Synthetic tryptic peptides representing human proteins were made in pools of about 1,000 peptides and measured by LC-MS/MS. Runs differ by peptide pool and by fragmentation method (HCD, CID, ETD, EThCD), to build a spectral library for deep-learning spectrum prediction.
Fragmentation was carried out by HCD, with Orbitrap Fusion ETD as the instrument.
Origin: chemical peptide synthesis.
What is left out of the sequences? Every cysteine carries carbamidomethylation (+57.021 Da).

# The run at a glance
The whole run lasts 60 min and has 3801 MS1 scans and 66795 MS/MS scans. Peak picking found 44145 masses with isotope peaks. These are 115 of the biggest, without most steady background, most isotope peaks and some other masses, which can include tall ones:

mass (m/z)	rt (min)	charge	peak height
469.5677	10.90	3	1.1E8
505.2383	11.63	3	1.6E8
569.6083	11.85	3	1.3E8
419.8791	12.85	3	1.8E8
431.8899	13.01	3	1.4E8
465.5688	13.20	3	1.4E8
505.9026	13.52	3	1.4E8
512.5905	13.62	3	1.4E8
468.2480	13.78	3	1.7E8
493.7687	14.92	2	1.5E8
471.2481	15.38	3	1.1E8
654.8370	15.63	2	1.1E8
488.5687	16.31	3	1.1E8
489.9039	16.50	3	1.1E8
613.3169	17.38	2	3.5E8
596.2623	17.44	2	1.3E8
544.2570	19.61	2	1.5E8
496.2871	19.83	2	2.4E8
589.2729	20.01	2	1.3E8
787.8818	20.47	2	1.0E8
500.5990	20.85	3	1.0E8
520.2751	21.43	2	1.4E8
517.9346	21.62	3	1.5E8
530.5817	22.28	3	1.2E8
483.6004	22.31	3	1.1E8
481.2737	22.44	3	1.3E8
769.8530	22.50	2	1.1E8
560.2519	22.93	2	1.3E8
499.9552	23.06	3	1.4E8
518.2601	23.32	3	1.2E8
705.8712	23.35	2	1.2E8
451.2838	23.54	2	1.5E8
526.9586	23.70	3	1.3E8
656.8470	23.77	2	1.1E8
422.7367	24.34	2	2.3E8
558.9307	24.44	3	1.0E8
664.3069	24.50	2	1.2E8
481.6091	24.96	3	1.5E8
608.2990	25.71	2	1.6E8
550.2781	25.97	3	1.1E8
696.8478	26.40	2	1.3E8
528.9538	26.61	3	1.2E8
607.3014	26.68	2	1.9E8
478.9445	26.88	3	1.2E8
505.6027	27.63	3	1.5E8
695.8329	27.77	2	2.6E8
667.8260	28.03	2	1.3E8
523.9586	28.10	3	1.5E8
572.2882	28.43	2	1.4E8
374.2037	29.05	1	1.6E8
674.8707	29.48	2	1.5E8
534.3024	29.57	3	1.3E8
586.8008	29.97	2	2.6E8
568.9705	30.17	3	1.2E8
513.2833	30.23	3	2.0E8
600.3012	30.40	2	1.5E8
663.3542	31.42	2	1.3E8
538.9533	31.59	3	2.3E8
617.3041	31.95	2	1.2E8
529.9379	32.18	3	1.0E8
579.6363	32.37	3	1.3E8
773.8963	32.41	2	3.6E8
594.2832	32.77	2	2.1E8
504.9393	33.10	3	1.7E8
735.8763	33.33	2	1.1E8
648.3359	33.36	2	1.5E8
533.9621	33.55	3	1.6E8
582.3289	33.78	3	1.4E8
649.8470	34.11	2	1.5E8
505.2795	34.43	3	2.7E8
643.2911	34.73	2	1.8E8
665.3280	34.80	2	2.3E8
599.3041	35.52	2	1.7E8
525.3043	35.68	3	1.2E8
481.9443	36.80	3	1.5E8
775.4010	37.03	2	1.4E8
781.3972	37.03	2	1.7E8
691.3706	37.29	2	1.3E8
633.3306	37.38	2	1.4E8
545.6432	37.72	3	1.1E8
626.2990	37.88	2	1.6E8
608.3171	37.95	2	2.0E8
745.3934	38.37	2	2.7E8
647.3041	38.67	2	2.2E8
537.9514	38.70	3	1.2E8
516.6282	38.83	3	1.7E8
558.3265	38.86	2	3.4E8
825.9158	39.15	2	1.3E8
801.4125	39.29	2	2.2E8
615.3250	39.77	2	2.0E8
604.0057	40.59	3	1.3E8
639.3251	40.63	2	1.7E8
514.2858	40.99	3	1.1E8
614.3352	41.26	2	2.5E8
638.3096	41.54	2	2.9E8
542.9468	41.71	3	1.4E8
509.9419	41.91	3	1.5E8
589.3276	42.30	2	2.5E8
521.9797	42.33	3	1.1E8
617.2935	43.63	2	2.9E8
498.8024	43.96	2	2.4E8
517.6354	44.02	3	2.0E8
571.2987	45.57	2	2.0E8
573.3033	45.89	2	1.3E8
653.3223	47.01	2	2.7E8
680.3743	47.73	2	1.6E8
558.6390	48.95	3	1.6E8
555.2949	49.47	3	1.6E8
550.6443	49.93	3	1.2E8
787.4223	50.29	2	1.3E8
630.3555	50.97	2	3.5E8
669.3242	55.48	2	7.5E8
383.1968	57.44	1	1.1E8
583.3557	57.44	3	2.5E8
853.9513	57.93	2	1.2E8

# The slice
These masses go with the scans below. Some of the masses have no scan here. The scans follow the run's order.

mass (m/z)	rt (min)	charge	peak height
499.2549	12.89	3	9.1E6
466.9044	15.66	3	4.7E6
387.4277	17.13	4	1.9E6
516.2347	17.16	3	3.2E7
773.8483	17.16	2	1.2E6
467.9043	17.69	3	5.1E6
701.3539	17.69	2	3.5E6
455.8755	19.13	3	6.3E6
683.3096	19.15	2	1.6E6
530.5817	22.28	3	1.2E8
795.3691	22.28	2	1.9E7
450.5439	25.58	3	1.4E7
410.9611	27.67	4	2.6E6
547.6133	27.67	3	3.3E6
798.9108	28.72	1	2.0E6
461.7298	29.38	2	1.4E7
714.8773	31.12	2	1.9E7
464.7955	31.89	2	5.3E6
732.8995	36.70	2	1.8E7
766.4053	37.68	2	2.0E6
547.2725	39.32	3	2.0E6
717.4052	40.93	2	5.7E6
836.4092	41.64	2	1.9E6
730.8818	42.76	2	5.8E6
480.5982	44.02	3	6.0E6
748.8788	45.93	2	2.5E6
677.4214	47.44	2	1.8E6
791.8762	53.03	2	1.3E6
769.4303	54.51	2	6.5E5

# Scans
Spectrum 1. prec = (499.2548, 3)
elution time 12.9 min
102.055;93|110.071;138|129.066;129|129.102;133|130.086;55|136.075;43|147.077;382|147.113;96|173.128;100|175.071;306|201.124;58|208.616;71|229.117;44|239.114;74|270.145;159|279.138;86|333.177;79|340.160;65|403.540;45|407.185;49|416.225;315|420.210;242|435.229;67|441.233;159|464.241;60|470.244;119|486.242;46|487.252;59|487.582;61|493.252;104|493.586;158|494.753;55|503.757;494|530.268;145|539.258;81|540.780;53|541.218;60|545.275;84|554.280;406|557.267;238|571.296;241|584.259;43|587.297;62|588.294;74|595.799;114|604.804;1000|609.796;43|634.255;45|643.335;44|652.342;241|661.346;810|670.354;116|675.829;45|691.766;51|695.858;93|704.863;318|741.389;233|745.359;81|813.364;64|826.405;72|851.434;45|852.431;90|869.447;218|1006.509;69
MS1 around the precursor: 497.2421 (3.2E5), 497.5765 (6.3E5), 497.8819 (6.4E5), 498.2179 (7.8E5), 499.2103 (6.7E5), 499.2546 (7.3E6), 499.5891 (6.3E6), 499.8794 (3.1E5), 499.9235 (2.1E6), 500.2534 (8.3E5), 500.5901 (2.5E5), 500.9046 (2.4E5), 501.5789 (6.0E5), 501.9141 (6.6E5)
Suggested sequence: SSLTTHQAIHSGEK
Confidence in the match: 0.99
Marked peaks: 102.055: imm(E), 110.071: imm(H), 129.102: y1-18, 130.086: y1-17, 147.077: a2, 147.113: y1, 173.128: internal SL-28, 175.071: b2, 201.124: internal SL, 239.114: internal TH, 270.145: b3-18, 279.138: y5^2, 333.177: y3, 340.160: internal TTH, 403.540: y11^3, 420.210: y4, 435.229: y8^2, 441.233: y12^3, 470.244: b9^2, 493.252: precursor-18^3, 493.586: precursor-18^3 iso1, 494.753: y9-18^2, 503.757: y9^2, 530.268: b10-17^2, 539.258: y5-18, 545.275: y10-18^2, 554.280: y10^2, 557.267: y5, 595.799: y11-18^2, 604.804: y11^2, 652.342: y6-18, 661.346: y12^2, 670.354: y6, 695.858: y13-18^2, 704.863: y13^2, 741.389: y7, 826.405: b8, 851.434: y8-18, 869.447: y8, 1006.509: y9

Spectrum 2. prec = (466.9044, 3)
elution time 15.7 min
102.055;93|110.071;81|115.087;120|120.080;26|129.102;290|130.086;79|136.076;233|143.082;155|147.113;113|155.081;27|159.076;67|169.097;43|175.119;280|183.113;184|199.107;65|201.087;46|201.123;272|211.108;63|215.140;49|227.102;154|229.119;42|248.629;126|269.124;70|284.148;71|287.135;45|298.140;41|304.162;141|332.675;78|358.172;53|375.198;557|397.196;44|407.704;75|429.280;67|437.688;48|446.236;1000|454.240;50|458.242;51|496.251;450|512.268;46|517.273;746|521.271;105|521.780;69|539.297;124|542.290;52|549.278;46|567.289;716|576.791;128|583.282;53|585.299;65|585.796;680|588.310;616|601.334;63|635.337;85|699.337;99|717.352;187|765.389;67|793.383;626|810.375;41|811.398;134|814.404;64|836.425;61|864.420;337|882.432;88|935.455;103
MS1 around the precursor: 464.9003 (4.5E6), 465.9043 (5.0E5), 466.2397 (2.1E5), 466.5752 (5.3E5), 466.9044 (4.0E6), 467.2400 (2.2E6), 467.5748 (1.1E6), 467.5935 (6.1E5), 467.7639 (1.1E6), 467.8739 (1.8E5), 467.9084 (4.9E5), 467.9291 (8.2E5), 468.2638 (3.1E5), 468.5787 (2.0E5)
Suggested sequence: EVERAPEAAAAER
Confidence in the match: 0.99
Marked peaks: 102.055: a1, 115.087: internal AA-28, 143.082: internal AA, 169.097: internal AP, 175.119: y1, 199.107: internal PE-28, 201.087: internal EA, 201.123: a2, 211.108: b2-18, 227.102: internal PE, 229.119: b2, 248.629: b4-18^2, 284.148: b5-18^2, 287.135: y2-17, 298.140: internal APE, 304.162: y2, 332.675: b6-18^2, 375.198: y3, 397.196: b7-18^2, 407.704: y8^2, 446.236: y4, 454.240: internal ERAP, 496.251: b4-18, 512.268: y10-18^2, 517.273: y5, 521.271: y10^2, 521.780: y10^2 iso1, 567.289: b5-18, 576.791: y11-18^2, 585.299: b5, 585.796: y11^2, 588.310: y6, 635.337: y12^2, 699.337: y7-18, 717.352: y7, 793.383: b7-18, 811.398: b7, 814.404: y8, 864.420: b8-18, 882.432: b8, 935.455: b9-18

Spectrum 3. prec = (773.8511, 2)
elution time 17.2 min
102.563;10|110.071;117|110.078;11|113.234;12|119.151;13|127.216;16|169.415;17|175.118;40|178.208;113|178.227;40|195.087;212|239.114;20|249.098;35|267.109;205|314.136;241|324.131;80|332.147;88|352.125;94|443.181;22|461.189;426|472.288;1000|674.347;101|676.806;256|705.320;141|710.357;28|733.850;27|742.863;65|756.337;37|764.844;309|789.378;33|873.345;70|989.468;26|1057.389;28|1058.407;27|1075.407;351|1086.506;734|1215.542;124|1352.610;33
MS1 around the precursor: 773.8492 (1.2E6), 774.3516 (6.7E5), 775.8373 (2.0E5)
Suggested sequence: HGHEPAEDSDPLSR
Confidence in the match: 0.99
Marked peaks: 110.071: imm(H), 175.118: y1, 195.087: b2, 239.114: internal HE-28, 249.098: internal HE-18, 267.109: internal HE, 314.136: b3-18, 324.131: internal GHE, 332.147: b3, 443.181: b4-18, 461.189: b4, 472.288: y4, 674.347: y6, 676.806: y12^2, 705.320: y13^2, 764.844: precursor-18^2, 789.378: y7, 873.345: b8, 1057.389: b10-18, 1058.407: b10-18 iso1, 1075.407: b10, 1086.506: y10, 1215.542: y11, 1352.610: y12

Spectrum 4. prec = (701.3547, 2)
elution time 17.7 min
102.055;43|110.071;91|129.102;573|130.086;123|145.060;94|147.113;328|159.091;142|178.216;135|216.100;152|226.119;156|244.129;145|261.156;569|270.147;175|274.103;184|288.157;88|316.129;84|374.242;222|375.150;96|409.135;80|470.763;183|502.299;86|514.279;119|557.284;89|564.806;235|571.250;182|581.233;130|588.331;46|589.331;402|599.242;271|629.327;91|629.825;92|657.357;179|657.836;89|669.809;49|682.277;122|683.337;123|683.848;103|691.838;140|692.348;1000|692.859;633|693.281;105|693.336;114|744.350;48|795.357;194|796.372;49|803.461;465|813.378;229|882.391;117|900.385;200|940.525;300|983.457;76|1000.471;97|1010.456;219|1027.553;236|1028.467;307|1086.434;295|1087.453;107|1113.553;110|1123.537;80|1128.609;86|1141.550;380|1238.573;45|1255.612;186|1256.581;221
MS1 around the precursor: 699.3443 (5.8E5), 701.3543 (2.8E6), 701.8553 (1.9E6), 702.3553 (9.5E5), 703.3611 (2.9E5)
Suggested sequence: SGETSHTISQLNK
Confidence in the match: 0.99
Marked peaks: 102.055: imm(E), 110.071: imm(H), 129.102: y1-18, 130.086: y1-17, 145.060: b2, 147.113: y1, 216.100: internal SQ, 244.129: y2-17, 261.156: y2, 274.103: b3, 374.242: y3, 375.150: b4, 470.763: y8^2, 502.299: y4, 514.279: y9^2, 564.806: y10^2, 571.250: a6, 581.233: b6-18, 589.331: y5, 599.242: b6, 629.327: y11^2, 629.825: y11^2 iso1, 657.836: y12^2, 682.277: b7-18, 692.348: precursor-18^2, 692.859: precursor-18^2 iso1, 795.357: b8-18, 796.372: b8-18 iso1, 803.461: y7, 813.378: b8, 882.391: b9-18, 940.525: y8, 1000.471: a10, 1010.456: b10-18, 1027.553: y9, 1028.467: b10, 1113.553: a11, 1123.537: b11-18, 1128.609: y10, 1141.550: b11, 1238.573: b12-17, 1255.612: b12

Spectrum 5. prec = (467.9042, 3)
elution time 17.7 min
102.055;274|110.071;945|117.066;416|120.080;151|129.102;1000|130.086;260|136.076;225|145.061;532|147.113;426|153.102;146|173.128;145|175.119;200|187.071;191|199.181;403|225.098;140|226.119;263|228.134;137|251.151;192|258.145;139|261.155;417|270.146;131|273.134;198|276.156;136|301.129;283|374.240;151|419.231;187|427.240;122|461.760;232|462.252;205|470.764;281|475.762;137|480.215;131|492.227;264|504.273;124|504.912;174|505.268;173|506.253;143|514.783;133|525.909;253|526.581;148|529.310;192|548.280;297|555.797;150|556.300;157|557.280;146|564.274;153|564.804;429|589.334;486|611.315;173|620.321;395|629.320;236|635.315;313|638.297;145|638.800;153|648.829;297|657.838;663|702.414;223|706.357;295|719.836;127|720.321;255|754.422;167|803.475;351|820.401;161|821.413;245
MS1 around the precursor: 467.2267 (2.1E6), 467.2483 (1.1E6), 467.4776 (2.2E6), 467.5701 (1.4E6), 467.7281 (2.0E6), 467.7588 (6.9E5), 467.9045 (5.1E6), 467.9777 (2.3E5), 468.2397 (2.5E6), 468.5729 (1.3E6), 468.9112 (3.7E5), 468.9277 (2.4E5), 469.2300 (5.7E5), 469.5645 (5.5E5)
Same neutral mass as scan 4, at another charge and at about the same time. Shared peaks include that scan's y1, y2, y3, y5, y8^2, y10^2, y11^2 and y12^2.
Suggested sequence: SGETSHTISQLNK
Confidence in the match: 0.99
Marked peaks: 102.055: imm(E), 110.071: imm(H), 117.066: a2, 129.102: y1-18, 130.086: y1-17, 145.061: b2, 147.113: y1, 187.071: internal GE, 225.098: internal SH, 228.134: internal LN, 261.155: y2, 374.240: y3, 461.760: y8-18^2, 462.252: y8-17^2, 470.764: y8^2, 555.797: y10-18^2, 556.300: y10-18^2 iso1, 564.804: y10^2, 589.334: y5, 620.321: y11-18^2, 629.320: y11^2, 648.829: y12-18^2, 657.838: y12^2, 702.414: y6

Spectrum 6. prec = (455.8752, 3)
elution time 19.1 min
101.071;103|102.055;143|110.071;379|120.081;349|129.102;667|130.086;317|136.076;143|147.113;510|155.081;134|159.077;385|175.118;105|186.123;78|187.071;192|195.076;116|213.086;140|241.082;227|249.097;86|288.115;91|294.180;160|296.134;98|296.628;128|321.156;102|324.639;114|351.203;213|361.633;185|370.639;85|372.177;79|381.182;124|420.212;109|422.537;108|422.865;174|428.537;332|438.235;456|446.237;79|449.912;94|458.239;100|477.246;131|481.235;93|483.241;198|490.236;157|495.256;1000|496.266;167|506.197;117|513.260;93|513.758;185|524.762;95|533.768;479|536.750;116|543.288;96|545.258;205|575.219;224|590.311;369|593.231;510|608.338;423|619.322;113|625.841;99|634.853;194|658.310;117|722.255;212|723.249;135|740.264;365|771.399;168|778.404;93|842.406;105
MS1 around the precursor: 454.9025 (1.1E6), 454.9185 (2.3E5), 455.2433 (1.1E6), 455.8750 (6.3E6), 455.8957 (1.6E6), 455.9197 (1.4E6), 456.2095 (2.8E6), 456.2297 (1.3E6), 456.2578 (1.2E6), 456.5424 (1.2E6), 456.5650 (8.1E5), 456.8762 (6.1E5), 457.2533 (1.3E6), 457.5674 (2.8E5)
Suggested sequence: EEQHSM(ox)LGSGFK
Confidence in the match: 0.99
Marked peaks: 101.071: imm(Q), 102.055: a1, 110.071: imm(H), 120.081: imm(F), 129.102: y1-18, 130.086: y1-17, 147.113: y1, 241.082: b2-18, 294.180: y2, 351.203: y3, 370.639: b6-18^2, 438.235: y4, 458.239: y9-64^2, 477.246: y5-18, 481.235: y9-18^2, 490.236: y9^2, 495.256: y5, 496.266: y5 iso1, 506.197: b4-18, 545.258: y10-18^2, 593.231: b5-18, 608.338: y6, 740.264: b6-18, 778.404: y8-64, 842.406: y8

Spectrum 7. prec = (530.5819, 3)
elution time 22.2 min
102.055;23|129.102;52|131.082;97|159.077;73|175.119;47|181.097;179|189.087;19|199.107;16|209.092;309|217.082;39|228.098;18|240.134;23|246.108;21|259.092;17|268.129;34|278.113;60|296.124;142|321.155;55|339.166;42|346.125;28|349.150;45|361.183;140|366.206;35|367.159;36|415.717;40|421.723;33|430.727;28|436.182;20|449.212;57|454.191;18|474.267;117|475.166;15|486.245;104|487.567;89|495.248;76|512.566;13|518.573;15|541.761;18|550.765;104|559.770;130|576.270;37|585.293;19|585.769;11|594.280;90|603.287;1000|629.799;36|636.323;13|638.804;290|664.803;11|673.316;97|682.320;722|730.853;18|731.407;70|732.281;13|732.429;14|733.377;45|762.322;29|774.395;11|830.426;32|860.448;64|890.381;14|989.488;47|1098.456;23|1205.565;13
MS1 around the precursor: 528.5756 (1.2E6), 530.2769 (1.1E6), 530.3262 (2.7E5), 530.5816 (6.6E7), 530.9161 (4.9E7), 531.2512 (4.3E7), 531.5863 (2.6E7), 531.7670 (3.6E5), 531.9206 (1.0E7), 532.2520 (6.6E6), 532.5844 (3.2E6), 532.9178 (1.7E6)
Suggested sequence: EPSASEEEKELGER
Confidence in the match: 0.99
Marked peaks: 102.055: a1, 131.082: internal SA-28, 159.077: internal SA, 175.119: y1, 181.097: y3^2, 189.087: internal SE-28, 199.107: a2, 209.092: b2-18, 217.082: internal SE, 228.098: internal SAS-18, 246.108: internal SAS, 259.092: internal EE, 296.124: b3-18, 346.125: internal SEE, 361.183: y3, 366.206: y6^2, 367.159: b4-18, 421.723: y7-18^2, 430.727: y7^2, 454.191: b5-18, 474.267: y4, 475.166: internal SEEE, 486.245: y8-18^2, 487.567: y13^3, 495.248: y8^2, 550.765: y9-18^2, 559.770: y9^2, 594.280: y10-18^2, 629.799: y11-18^2, 638.804: y11^2, 673.316: y12-18^2, 682.320: y12^2, 730.853: y13^2, 731.407: y6, 860.448: y7, 989.488: y8, 1098.456: b10-18, 1205.565: y10
Probable second peptide in the scan: KGWNM(ox)EPPSSDISK/3 at m/z 531.25, with 636.323: y6, 733.377: y7, 762.322: b6, 830.426: y8

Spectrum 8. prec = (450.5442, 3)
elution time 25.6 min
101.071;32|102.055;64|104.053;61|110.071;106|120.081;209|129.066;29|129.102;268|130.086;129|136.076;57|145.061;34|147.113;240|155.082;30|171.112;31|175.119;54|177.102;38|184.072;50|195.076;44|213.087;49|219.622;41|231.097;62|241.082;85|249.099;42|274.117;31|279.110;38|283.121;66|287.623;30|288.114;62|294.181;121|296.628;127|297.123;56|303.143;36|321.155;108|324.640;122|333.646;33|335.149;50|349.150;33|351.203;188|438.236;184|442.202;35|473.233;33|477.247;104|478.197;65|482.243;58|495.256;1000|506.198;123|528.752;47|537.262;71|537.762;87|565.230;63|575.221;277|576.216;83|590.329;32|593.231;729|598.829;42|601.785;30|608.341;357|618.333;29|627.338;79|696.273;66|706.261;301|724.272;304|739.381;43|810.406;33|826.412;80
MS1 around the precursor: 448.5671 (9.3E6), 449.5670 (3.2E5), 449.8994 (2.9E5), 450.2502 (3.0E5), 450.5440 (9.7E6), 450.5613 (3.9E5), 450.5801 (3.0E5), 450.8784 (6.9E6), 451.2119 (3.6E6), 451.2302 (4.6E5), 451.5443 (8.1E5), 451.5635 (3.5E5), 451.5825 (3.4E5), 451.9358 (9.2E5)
Relative to scan 6, this peptide measures about 15.99 Da lighter. Recurring here: that scan's y1, y2, y3, y4, y5 and y6. Moved by the same mass, divided by the ion's charge: that scan's y8 to 826.412, y9^2 to 482.243.
Suggested sequence: EEQHSMLGSGFK
Confidence in the match: 0.99
Marked peaks: 101.071: imm(Q), 102.055: a1, 104.053: imm(M), 110.071: imm(H), 120.081: imm(F), 129.102: y1-18, 130.086: y1-17, 145.061: internal GS, 147.113: y1, 171.112: internal LG, 219.622: y4^2, 231.097: a2, 241.082: b2-18, 294.181: y2, 297.123: b5-18^2, 349.150: internal GSGF, 351.203: y3, 438.236: y4, 473.233: y9-18^2, 477.247: y5-18, 482.243: y9^2, 495.256: y5, 506.198: b4-18, 537.262: y10-18^2, 537.762: y10-18^2 iso1, 590.329: y6-18, 593.231: b5-18, 601.785: y11-18^2, 608.341: y6, 724.272: b6-18, 739.381: y7, 826.412: y8

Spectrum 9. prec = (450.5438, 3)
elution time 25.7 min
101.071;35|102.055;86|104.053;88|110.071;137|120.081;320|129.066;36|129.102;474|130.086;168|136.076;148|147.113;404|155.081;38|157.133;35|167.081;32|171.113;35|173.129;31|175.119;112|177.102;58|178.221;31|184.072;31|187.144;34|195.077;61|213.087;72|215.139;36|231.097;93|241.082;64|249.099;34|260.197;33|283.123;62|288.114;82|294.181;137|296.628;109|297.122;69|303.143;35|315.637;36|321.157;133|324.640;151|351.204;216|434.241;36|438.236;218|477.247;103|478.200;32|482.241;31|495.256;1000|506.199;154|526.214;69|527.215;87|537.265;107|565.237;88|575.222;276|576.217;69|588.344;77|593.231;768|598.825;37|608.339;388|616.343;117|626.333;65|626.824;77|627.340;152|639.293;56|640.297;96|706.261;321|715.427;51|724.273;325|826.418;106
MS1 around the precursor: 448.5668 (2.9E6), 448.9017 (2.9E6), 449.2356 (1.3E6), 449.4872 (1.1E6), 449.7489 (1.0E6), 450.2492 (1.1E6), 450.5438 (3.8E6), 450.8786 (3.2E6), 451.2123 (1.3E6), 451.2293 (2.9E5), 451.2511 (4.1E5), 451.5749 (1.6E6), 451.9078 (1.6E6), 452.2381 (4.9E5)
The same precursor as scan 8 and at about the same time. Shared peaks include scan 8's y1, y2, y3, y4, y5, y6, y8 and y9^2.
Suggested sequence: EEQHSMLGSGFK
Confidence in the match: 0.99
Marked peaks: 101.071: imm(Q), 102.055: a1, 104.053: imm(M), 110.071: imm(H), 120.081: imm(F), 129.102: y1-18, 130.086: y1-17, 147.113: y1, 171.113: internal LG, 231.097: a2, 241.082: b2-18, 294.181: y2, 297.122: b5-18^2, 351.204: y3, 438.236: y4, 477.247: y5-18, 482.241: y9^2, 495.256: y5, 506.199: b4-18, 537.265: y10-18^2, 593.231: b5-18, 608.339: y6, 724.273: b6-18, 826.418: y8

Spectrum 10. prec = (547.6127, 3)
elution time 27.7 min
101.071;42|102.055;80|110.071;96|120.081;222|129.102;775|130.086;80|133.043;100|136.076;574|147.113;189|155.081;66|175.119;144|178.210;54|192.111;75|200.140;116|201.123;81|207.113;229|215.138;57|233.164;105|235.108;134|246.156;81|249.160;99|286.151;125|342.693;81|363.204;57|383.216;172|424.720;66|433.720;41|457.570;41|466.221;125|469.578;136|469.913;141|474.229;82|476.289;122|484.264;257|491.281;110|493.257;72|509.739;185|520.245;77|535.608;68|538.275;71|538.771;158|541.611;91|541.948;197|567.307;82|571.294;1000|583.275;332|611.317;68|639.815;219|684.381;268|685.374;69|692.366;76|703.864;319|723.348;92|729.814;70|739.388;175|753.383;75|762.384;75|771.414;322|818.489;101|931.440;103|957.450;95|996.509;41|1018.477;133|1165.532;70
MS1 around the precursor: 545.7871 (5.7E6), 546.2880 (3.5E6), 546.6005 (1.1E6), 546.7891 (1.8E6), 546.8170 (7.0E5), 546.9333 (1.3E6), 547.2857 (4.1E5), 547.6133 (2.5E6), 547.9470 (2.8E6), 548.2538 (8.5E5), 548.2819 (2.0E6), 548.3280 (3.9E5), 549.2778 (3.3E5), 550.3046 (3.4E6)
Suggested sequence: YAKLFSCSLSTHAR
Confidence in the match: 0.99
Marked peaks: 110.071: imm(H), 120.081: imm(F), 133.043: imm(C(cam)), 136.076: imm(Y), 175.119: y1, 192.111: y3^2, 200.140: internal AK, 201.123: internal SL, 207.113: a2, 235.108: b2, 246.156: y2, 286.151: y5^2, 342.693: y6^2, 363.204: b3, 383.216: y3, 466.221: y8^2, 469.578: y12^3, 469.913: y12^3 iso1, 476.289: b4, 484.264: y4, 493.257: y13^3, 509.739: y9^2, 541.611: precursor-18^3, 571.294: y5, 583.275: y10^2, 639.815: y11^2, 684.381: y6, 685.374: y6 iso1, 703.864: y12^2, 739.388: y13^2, 771.414: y7, 931.440: y8, 957.450: b8, 1018.477: y9, 1165.532: y10

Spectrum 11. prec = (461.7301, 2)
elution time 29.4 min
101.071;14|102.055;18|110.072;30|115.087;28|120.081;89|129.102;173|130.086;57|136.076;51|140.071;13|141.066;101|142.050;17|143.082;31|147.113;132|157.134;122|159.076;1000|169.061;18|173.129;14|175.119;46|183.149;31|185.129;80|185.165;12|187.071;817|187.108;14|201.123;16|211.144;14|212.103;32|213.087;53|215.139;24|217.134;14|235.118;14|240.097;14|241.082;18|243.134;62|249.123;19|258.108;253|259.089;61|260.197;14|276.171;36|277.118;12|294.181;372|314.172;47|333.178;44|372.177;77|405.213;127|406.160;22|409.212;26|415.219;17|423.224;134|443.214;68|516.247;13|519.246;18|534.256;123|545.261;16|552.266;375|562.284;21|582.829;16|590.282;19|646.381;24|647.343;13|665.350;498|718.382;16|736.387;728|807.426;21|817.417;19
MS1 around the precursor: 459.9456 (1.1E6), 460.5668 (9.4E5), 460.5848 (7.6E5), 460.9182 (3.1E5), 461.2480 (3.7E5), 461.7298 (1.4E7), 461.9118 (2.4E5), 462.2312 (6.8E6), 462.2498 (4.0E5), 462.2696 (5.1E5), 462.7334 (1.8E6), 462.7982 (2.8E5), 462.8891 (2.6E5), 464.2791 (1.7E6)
Suggested sequence: DAALEEFK
Confidence in the match: 0.99
Marked peaks: 102.055: imm(E), 115.087: internal AA-28, 120.081: imm(F), 129.102: y1-18, 130.086: y1-17, 143.082: internal AA, 147.113: y1, 157.134: internal AL-28, 159.076: a2, 169.061: b2-18, 185.129: internal AL, 187.071: b2, 215.139: internal LE-28, 240.097: b3-18, 241.082: internal EE-18, 243.134: internal LE, 249.123: internal EF-28, 258.108: b3, 259.089: internal EE, 276.171: y2-18, 277.118: internal EF, 294.181: y2, 314.172: internal ALE, 333.178: y5^2, 372.177: internal LEE, 405.213: y3-18, 406.160: internal EEF, 423.224: y3, 443.214: internal ALEE, 519.246: internal LEEF, 534.256: y4-18, 552.266: y4, 647.343: y5-18, 665.350: y5, 718.382: y6-18, 736.387: y6, 807.426: y7

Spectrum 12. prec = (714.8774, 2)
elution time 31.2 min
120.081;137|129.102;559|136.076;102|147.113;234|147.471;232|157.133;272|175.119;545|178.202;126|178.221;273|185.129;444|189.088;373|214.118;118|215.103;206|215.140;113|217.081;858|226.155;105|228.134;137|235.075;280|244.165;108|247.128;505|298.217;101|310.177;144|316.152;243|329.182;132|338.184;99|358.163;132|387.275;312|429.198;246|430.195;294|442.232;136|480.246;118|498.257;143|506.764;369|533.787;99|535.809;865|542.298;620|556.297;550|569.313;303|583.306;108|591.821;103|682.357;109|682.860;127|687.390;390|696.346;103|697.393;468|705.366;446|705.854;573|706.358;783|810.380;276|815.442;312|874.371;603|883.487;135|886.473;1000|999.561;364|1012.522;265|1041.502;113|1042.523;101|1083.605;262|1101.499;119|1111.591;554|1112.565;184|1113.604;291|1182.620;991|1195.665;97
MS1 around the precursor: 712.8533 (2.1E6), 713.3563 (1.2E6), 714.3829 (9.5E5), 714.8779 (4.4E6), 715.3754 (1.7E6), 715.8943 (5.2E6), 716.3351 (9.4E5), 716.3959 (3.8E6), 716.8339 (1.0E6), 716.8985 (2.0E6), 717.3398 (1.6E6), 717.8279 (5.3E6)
Suggested sequence: SEVNLAQRNVALD
Confidence in the match: 0.99
Marked peaks: 157.133: internal LA-28, 185.129: internal LA, 189.088: a2, 214.118: internal VN, 217.081: b2, 228.134: internal NL, 247.128: y2, 316.152: b3, 430.195: b4, 506.764: b9^2, 556.297: b10^2, 583.306: b11-17^2, 591.821: b11^2, 706.358: precursor-17^2, 815.442: y7, 886.473: y8, 999.561: y9, 1012.522: b9, 1083.605: a10, 1111.591: b10, 1113.604: y10, 1182.620: b11

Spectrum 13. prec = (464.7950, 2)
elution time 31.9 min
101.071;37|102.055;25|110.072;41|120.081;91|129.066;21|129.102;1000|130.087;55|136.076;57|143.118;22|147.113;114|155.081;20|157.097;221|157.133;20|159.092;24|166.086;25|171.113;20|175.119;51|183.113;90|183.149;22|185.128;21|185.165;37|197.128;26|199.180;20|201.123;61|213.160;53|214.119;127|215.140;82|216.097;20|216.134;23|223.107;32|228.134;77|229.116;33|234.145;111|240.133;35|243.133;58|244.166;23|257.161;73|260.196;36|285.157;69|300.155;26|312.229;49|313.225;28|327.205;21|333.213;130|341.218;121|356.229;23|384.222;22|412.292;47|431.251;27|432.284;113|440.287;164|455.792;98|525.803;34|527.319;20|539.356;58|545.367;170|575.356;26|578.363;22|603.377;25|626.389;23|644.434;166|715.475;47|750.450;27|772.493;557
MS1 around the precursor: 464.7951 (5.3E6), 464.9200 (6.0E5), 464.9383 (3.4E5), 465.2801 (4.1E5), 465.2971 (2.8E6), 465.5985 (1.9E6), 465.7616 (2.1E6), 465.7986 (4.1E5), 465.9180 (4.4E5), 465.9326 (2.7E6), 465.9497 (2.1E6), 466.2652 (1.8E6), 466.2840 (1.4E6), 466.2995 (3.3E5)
Suggested sequence: GVGAVLVVSK
Confidence in the match: 0.99
Marked peaks: 101.071: internal GA-28, 129.066: internal GA, 129.102: a2, 130.087: y1-17, 143.118: internal AV-28, 147.113: y1, 157.097: b2, 171.113: internal AV, 185.165: internal VL-28, 213.160: internal VL, 214.119: b3, 216.134: y2-18, 228.134: internal VGA, 234.145: y2, 257.161: a4, 285.157: b4, 312.229: internal VLV, 327.205: internal VGAV, 333.213: y3, 341.218: internal GAVL, 356.229: a5, 384.222: b5, 432.284: y4, 455.792: precursor-18^2, 545.367: y5, 578.363: b7-18, 644.434: y6, 715.475: y7, 772.493: y8

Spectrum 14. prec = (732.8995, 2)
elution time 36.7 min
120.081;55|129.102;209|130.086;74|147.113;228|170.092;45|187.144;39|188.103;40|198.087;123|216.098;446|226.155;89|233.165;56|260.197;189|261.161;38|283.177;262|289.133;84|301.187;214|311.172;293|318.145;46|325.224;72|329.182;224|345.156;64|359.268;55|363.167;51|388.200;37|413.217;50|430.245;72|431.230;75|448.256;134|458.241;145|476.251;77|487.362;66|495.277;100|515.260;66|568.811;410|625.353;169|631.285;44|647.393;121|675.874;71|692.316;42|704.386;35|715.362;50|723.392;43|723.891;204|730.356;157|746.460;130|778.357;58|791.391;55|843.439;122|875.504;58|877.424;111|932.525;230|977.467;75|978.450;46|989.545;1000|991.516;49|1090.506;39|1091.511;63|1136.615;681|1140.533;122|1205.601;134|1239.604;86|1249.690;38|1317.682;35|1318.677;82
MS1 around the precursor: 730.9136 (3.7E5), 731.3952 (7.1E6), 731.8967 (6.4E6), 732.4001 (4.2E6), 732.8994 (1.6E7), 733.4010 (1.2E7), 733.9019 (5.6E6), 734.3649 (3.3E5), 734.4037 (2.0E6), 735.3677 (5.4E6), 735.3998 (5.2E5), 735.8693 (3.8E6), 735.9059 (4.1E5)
Suggested sequence: GGTLFGGEVCKVIK
Confidence in the match: 0.99
Marked peaks: 120.081: imm(F), 129.102: y1-18, 130.086: y1-17, 147.113: y1, 188.103: a3, 198.087: b3-18, 216.098: b3, 233.165: internal LF-28, 260.197: y2, 261.161: internal LF, 289.133: internal CK, 301.187: a4, 311.172: b4-18, 329.182: b4, 359.268: y3, 388.200: internal VCK, 448.256: a5, 458.241: b5-18, 476.251: b5, 487.362: y4, 495.277: y9^2, 515.260: b6-18, 568.811: y10^2, 625.353: y11^2, 647.393: y5, 675.874: y12^2, 704.386: y13^2, 723.891: precursor-18^2, 746.460: y6, 875.504: y7, 932.525: y8, 989.545: y9, 1136.615: y10, 1205.601: b12, 1249.690: y11, 1318.677: b13

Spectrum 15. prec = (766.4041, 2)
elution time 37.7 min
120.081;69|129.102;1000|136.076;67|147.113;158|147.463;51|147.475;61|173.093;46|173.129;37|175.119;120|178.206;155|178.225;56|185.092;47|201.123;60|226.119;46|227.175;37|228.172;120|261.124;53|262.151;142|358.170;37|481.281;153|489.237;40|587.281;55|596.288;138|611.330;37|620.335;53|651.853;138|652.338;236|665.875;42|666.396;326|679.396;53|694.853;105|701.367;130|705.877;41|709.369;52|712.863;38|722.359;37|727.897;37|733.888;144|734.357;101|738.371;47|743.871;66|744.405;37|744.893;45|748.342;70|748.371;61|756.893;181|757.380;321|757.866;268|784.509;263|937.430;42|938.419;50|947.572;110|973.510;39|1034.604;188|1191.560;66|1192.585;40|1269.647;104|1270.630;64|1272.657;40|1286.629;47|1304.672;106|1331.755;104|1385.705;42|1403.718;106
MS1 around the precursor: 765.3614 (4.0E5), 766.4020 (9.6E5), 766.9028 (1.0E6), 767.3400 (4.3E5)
Suggested sequence: none found

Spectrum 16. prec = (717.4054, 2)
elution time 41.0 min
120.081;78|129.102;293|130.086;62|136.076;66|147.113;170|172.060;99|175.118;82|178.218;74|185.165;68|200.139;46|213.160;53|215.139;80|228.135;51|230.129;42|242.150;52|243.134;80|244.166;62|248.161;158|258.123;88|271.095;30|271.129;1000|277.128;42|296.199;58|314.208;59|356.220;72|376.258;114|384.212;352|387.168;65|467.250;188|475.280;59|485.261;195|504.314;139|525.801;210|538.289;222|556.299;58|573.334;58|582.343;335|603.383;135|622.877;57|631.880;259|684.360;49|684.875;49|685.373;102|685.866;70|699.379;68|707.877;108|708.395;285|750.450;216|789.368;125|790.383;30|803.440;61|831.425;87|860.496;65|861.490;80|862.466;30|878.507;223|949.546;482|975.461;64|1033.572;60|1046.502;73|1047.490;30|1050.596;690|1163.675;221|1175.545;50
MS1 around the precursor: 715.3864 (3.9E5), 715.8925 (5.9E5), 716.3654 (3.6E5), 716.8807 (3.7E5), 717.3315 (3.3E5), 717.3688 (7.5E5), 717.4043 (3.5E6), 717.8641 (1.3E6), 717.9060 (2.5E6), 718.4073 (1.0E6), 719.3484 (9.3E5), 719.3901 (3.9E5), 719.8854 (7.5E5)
Suggested sequence: none found

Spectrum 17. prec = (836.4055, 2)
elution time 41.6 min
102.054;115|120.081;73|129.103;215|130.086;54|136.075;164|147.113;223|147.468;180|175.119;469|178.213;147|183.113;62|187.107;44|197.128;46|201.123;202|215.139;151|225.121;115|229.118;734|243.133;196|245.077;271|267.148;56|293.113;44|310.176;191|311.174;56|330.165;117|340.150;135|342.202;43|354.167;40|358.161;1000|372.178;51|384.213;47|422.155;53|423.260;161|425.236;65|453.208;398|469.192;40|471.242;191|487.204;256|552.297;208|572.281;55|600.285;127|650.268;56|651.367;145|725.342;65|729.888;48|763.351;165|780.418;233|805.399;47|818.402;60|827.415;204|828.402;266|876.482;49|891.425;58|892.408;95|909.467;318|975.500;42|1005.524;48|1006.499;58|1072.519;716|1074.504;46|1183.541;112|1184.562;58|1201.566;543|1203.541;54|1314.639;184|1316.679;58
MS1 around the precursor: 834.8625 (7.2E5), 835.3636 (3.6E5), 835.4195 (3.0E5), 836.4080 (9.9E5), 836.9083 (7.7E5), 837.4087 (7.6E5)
Suggested sequence: LDELEYEEVELYK
Confidence in the match: 0.99
Marked peaks: 102.054: imm(E), 129.103: y1-18, 130.086: y1-17, 136.075: imm(Y), 147.113: y1, 201.123: a2, 215.139: internal EL-28, 225.121: internal EL-18, 229.118: b2, 243.133: internal EL, 245.077: internal DE, 293.113: internal EY, 310.176: y2, 311.174: y2 iso1, 330.165: a3, 340.150: b3-18, 342.202: internal VEL, 354.167: internal ELE-18, 358.161: b3, 372.178: internal ELE, 422.155: internal EYE, 423.260: y3, 471.242: b4, 487.204: internal DELE, 552.297: y4, 600.285: b5, 651.367: y5, 763.351: b6, 780.418: y6, 827.415: precursor-18^2, 891.425: y7-18, 892.408: b7, 909.467: y7, 1072.519: y8, 1183.541: y9-18, 1184.562: y9-17, 1201.566: y9, 1314.639: y10

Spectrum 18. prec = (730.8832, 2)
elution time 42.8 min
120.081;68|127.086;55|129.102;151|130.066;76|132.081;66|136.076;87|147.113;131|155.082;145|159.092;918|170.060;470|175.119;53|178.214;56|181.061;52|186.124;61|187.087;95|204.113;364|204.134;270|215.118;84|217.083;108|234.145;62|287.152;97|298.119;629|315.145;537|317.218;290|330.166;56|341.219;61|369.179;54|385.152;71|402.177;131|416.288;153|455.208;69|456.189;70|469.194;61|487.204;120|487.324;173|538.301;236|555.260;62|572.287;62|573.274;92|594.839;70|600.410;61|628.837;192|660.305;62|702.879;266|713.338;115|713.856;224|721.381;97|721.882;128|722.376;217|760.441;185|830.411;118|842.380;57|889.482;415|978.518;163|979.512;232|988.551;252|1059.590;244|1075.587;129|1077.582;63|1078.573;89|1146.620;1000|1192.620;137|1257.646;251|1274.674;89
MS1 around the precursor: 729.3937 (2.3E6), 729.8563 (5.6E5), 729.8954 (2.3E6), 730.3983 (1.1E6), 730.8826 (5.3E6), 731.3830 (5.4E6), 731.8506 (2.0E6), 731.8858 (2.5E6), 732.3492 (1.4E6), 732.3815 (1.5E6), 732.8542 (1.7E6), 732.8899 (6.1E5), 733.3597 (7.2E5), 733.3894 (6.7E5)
Suggested sequence: WQSAVECIAVLGK
Confidence in the match: 0.99
Marked peaks: 129.102: y1-18, 147.113: y1, 159.092: imm(W), 186.124: y2-18, 204.134: y2, 287.152: a2, 298.119: b2-17, 315.145: b2, 317.218: y3, 341.219: internal AVLG, 385.152: b3-17, 402.177: b3, 416.288: y4, 455.208: b4-18, 456.189: b4-17, 487.324: y5, 555.260: b5-17, 572.287: b5, 600.410: y6, 628.837: y12-18^2, 721.882: precursor-18^2, 722.376: precursor-17^2, 760.441: y7, 889.482: y8, 988.551: y9, 1059.590: y10, 1146.620: y11, 1274.674: y12

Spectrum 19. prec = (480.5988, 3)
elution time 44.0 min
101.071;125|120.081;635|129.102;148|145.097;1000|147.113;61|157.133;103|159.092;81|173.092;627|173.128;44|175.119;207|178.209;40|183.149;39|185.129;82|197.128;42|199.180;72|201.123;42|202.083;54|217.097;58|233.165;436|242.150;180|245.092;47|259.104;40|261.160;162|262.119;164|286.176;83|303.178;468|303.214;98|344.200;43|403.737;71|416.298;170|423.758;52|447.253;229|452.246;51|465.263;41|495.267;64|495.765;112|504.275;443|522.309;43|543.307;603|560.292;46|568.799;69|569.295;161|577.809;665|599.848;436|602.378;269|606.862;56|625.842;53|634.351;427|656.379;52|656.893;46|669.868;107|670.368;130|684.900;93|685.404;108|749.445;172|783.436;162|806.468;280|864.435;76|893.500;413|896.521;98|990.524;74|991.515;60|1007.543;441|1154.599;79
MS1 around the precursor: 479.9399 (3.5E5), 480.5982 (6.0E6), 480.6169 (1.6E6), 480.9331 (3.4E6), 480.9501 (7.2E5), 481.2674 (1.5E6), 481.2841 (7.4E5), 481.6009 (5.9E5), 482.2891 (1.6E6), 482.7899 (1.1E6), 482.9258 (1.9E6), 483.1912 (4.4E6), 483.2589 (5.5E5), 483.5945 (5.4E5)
Suggested sequence: TALFNSGFWLKR
Confidence in the match: 0.99
Marked peaks: 120.081: imm(F), 145.097: a2, 157.133: internal AL-28, 159.092: imm(W), 173.092: b2, 175.119: y1, 185.129: internal AL, 202.083: internal NS, 233.165: internal LF-28, 259.104: internal NSG, 261.160: internal LF, 262.119: internal FN, 286.176: b3, 303.214: y2, 403.737: y6^2, 416.298: y3, 447.253: y7^2, 495.267: y8-18^2, 495.765: y8-17^2, 504.275: y8^2, 568.799: y9-18^2, 569.295: y9-17^2, 577.809: y9^2, 602.378: y4, 625.842: y10-17^2, 634.351: y10^2, 669.868: y11^2, 670.368: y11^2 iso1, 749.445: y5, 806.468: y6, 893.500: y7, 990.524: y8-17, 991.515: y8-17 iso1, 1007.543: y8

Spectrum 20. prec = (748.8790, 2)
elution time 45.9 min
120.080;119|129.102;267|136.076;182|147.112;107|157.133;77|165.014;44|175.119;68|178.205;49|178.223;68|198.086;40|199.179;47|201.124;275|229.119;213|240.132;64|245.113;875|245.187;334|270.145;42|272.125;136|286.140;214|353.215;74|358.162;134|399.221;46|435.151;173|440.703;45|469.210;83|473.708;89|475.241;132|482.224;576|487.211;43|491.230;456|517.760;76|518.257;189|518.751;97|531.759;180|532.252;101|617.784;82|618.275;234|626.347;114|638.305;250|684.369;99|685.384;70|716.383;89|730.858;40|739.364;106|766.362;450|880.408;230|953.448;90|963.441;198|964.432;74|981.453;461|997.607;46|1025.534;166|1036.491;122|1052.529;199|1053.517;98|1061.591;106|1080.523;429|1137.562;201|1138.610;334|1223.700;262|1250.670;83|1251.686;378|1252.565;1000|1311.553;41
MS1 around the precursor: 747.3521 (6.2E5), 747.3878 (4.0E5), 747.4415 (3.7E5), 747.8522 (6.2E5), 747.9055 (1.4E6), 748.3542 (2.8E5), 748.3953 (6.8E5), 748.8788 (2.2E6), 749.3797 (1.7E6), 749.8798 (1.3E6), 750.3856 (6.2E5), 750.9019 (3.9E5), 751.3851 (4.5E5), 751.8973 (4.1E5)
Suggested sequence: RGNFYQNTVGDLL
Confidence in the match: 0.99
Marked peaks: 120.080: imm(F), 136.076: imm(Y), 201.124: internal TV, 229.119: internal DL, 245.187: y2, 272.125: internal VGD, 286.140: internal GDL, 399.221: y4-18, 440.703: b7^2, 475.241: b4, 482.224: b8-18^2, 491.230: b8^2, 531.759: b9-18^2, 532.252: b9-17^2, 617.784: b11-18^2, 618.275: b11-17^2, 638.305: b5, 766.362: b6, 880.408: b7, 953.448: a8, 963.441: b8-18, 964.432: b8-17, 981.453: b8, 1052.529: a9, 1053.517: a9 iso1, 1080.523: b9, 1252.565: b11

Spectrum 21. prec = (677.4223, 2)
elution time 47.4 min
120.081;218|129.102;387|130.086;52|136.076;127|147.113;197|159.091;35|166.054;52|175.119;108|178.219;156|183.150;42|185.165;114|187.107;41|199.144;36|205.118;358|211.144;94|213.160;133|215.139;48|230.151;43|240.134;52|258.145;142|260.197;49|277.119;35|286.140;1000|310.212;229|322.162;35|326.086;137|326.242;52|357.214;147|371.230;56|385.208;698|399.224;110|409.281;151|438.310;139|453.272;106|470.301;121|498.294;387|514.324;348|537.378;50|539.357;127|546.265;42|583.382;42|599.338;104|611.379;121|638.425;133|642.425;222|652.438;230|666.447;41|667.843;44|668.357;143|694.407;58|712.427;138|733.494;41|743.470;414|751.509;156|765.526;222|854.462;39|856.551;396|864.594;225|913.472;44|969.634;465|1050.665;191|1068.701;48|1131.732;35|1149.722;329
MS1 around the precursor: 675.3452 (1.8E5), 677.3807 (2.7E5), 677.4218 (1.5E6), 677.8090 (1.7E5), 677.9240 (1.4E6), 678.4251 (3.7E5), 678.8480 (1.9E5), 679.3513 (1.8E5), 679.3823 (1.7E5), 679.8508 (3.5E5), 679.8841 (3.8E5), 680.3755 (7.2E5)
Suggested sequence: GDIVILTKPLVVS
Confidence in the match: 0.99
Marked peaks: 183.150: internal PL-28, 185.165: internal IV-28, 187.107: y2-18, 199.144: internal VV, 205.118: y2, 211.144: internal PL, 213.160: internal IV, 215.139: internal LT, 230.151: internal TK, 258.145: a3, 286.140: b3, 310.212: internal PLV, 326.242: internal IVI, 357.214: a4, 385.208: b4, 409.281: internal PLVV, 438.310: internal KPLV, 470.301: a5, 498.294: b5, 514.324: y5, 583.382: a6, 611.379: b6, 642.425: y6, 694.407: b7-18, 712.427: b7, 743.470: y7, 856.551: y8, 969.634: y9, 1050.665: b10, 1068.701: y10, 1131.732: b11-18, 1149.722: b11

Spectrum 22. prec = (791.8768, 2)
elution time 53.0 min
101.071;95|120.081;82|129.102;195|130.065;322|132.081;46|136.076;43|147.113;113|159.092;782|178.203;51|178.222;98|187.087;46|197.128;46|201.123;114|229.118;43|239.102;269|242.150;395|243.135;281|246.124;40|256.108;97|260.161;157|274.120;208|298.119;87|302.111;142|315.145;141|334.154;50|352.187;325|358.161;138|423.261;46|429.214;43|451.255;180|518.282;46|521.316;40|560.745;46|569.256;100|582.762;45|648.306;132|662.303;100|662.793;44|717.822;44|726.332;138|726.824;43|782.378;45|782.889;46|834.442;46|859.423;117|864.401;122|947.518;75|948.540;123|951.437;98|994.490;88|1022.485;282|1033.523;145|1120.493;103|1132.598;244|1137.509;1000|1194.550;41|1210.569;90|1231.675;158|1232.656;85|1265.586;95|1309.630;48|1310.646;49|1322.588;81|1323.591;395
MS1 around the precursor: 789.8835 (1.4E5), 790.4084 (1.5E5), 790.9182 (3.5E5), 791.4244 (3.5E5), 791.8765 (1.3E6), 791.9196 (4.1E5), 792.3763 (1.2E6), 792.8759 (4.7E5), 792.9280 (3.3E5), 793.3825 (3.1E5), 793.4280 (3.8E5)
Suggested sequence: WSVGRSWYDWQL
Confidence in the match: 0.99
Marked peaks: 101.071: imm(Q), 136.076: imm(Y), 159.092: imm(W), 242.150: y2-18, 243.135: y2-17, 246.124: a2, 256.108: b2-18, 260.161: y2, 274.120: b2, 302.111: internal DW, 315.145: internal WQ, 429.214: y3-17, 560.745: b9-17^2, 569.256: b9^2, 662.303: b10^2, 662.793: b10^2 iso1, 717.822: b11-17^2, 726.332: b11^2, 726.824: b11^2 iso1, 859.423: b7, 994.490: a8, 1022.485: b8, 1120.493: b9-17, 1137.509: b9, 1210.569: y9, 1309.630: y10, 1310.646: y10 iso1, 1323.591: b10

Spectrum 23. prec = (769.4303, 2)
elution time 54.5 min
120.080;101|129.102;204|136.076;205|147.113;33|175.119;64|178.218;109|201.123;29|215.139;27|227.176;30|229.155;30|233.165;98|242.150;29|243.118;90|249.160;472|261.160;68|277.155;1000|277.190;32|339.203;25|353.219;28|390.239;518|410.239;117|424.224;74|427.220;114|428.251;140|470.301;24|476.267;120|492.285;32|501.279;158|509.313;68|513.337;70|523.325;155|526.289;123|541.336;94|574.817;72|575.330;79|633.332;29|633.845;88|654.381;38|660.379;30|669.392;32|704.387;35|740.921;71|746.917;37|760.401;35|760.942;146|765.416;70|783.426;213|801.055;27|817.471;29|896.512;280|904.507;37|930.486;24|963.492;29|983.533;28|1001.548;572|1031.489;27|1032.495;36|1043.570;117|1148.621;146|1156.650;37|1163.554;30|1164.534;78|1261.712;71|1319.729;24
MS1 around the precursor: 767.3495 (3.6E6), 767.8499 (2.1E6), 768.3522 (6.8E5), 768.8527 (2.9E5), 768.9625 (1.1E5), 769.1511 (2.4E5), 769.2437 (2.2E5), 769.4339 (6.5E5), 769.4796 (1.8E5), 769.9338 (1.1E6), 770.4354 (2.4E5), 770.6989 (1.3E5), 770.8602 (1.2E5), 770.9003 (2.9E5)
Suggested sequence: YLLFPSLEVKELS
Confidence in the match: 0.99
Marked peaks: 120.080: imm(F), 136.076: imm(Y), 201.123: y2-18, 227.176: internal LL, 233.165: internal LF-28, 249.160: a2, 261.160: internal LF, 277.155: b2, 390.239: b3, 427.220: internal PSLE, 470.301: internal LEVK, 476.267: y4, 492.285: y9-18^2, 501.279: y9^2, 526.289: internal PSLEV, 574.817: y10^2, 575.330: y5, 654.381: internal PSLEVK, 660.379: b11^2, 704.387: y6, 760.401: precursor-18^2, 817.471: y7, 904.507: y8, 963.492: b8, 983.533: y9-18, 1001.548: y9, 1148.621: y10, 1261.712: y11, 1319.729: b11

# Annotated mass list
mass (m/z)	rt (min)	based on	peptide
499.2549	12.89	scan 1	SSLTTHQAIHSGEK
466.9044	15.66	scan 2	EVERAPEAAAAER
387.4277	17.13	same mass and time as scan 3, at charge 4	HGHEPAEDSDPLSR
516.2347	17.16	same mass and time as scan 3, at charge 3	HGHEPAEDSDPLSR
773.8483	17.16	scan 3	HGHEPAEDSDPLSR
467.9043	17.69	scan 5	SGETSHTISQLNK
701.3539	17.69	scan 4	SGETSHTISQLNK
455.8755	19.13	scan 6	EEQHSM(ox)LGSGFK
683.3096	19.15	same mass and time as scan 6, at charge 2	EEQHSM(ox)LGSGFK
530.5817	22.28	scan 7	EPSASEEEKELGER
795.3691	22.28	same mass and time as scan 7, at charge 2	EPSASEEEKELGER
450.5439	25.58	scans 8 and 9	EEQHSMLGSGFK
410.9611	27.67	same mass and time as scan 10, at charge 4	YAKLFSCSLSTHAR
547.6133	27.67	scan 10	YAKLFSCSLSTHAR
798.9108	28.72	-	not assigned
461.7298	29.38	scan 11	DAALEEFK
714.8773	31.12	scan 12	SEVNLAQRNVALD
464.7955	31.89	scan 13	GVGAVLVVSK
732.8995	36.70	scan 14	GGTLFGGEVCKVIK
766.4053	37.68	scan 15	not assigned
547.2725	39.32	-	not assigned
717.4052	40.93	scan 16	not assigned
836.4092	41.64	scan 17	LDELEYEEVELYK
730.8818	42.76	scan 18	WQSAVECIAVLGK
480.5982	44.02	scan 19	TALFNSGFWLKR
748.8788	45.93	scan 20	RGNFYQNTVGDLL
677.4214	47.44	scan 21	GDIVILTKPLVVS
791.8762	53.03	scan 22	WSVGRSWYDWQL
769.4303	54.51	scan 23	YLLFPSLEVKELS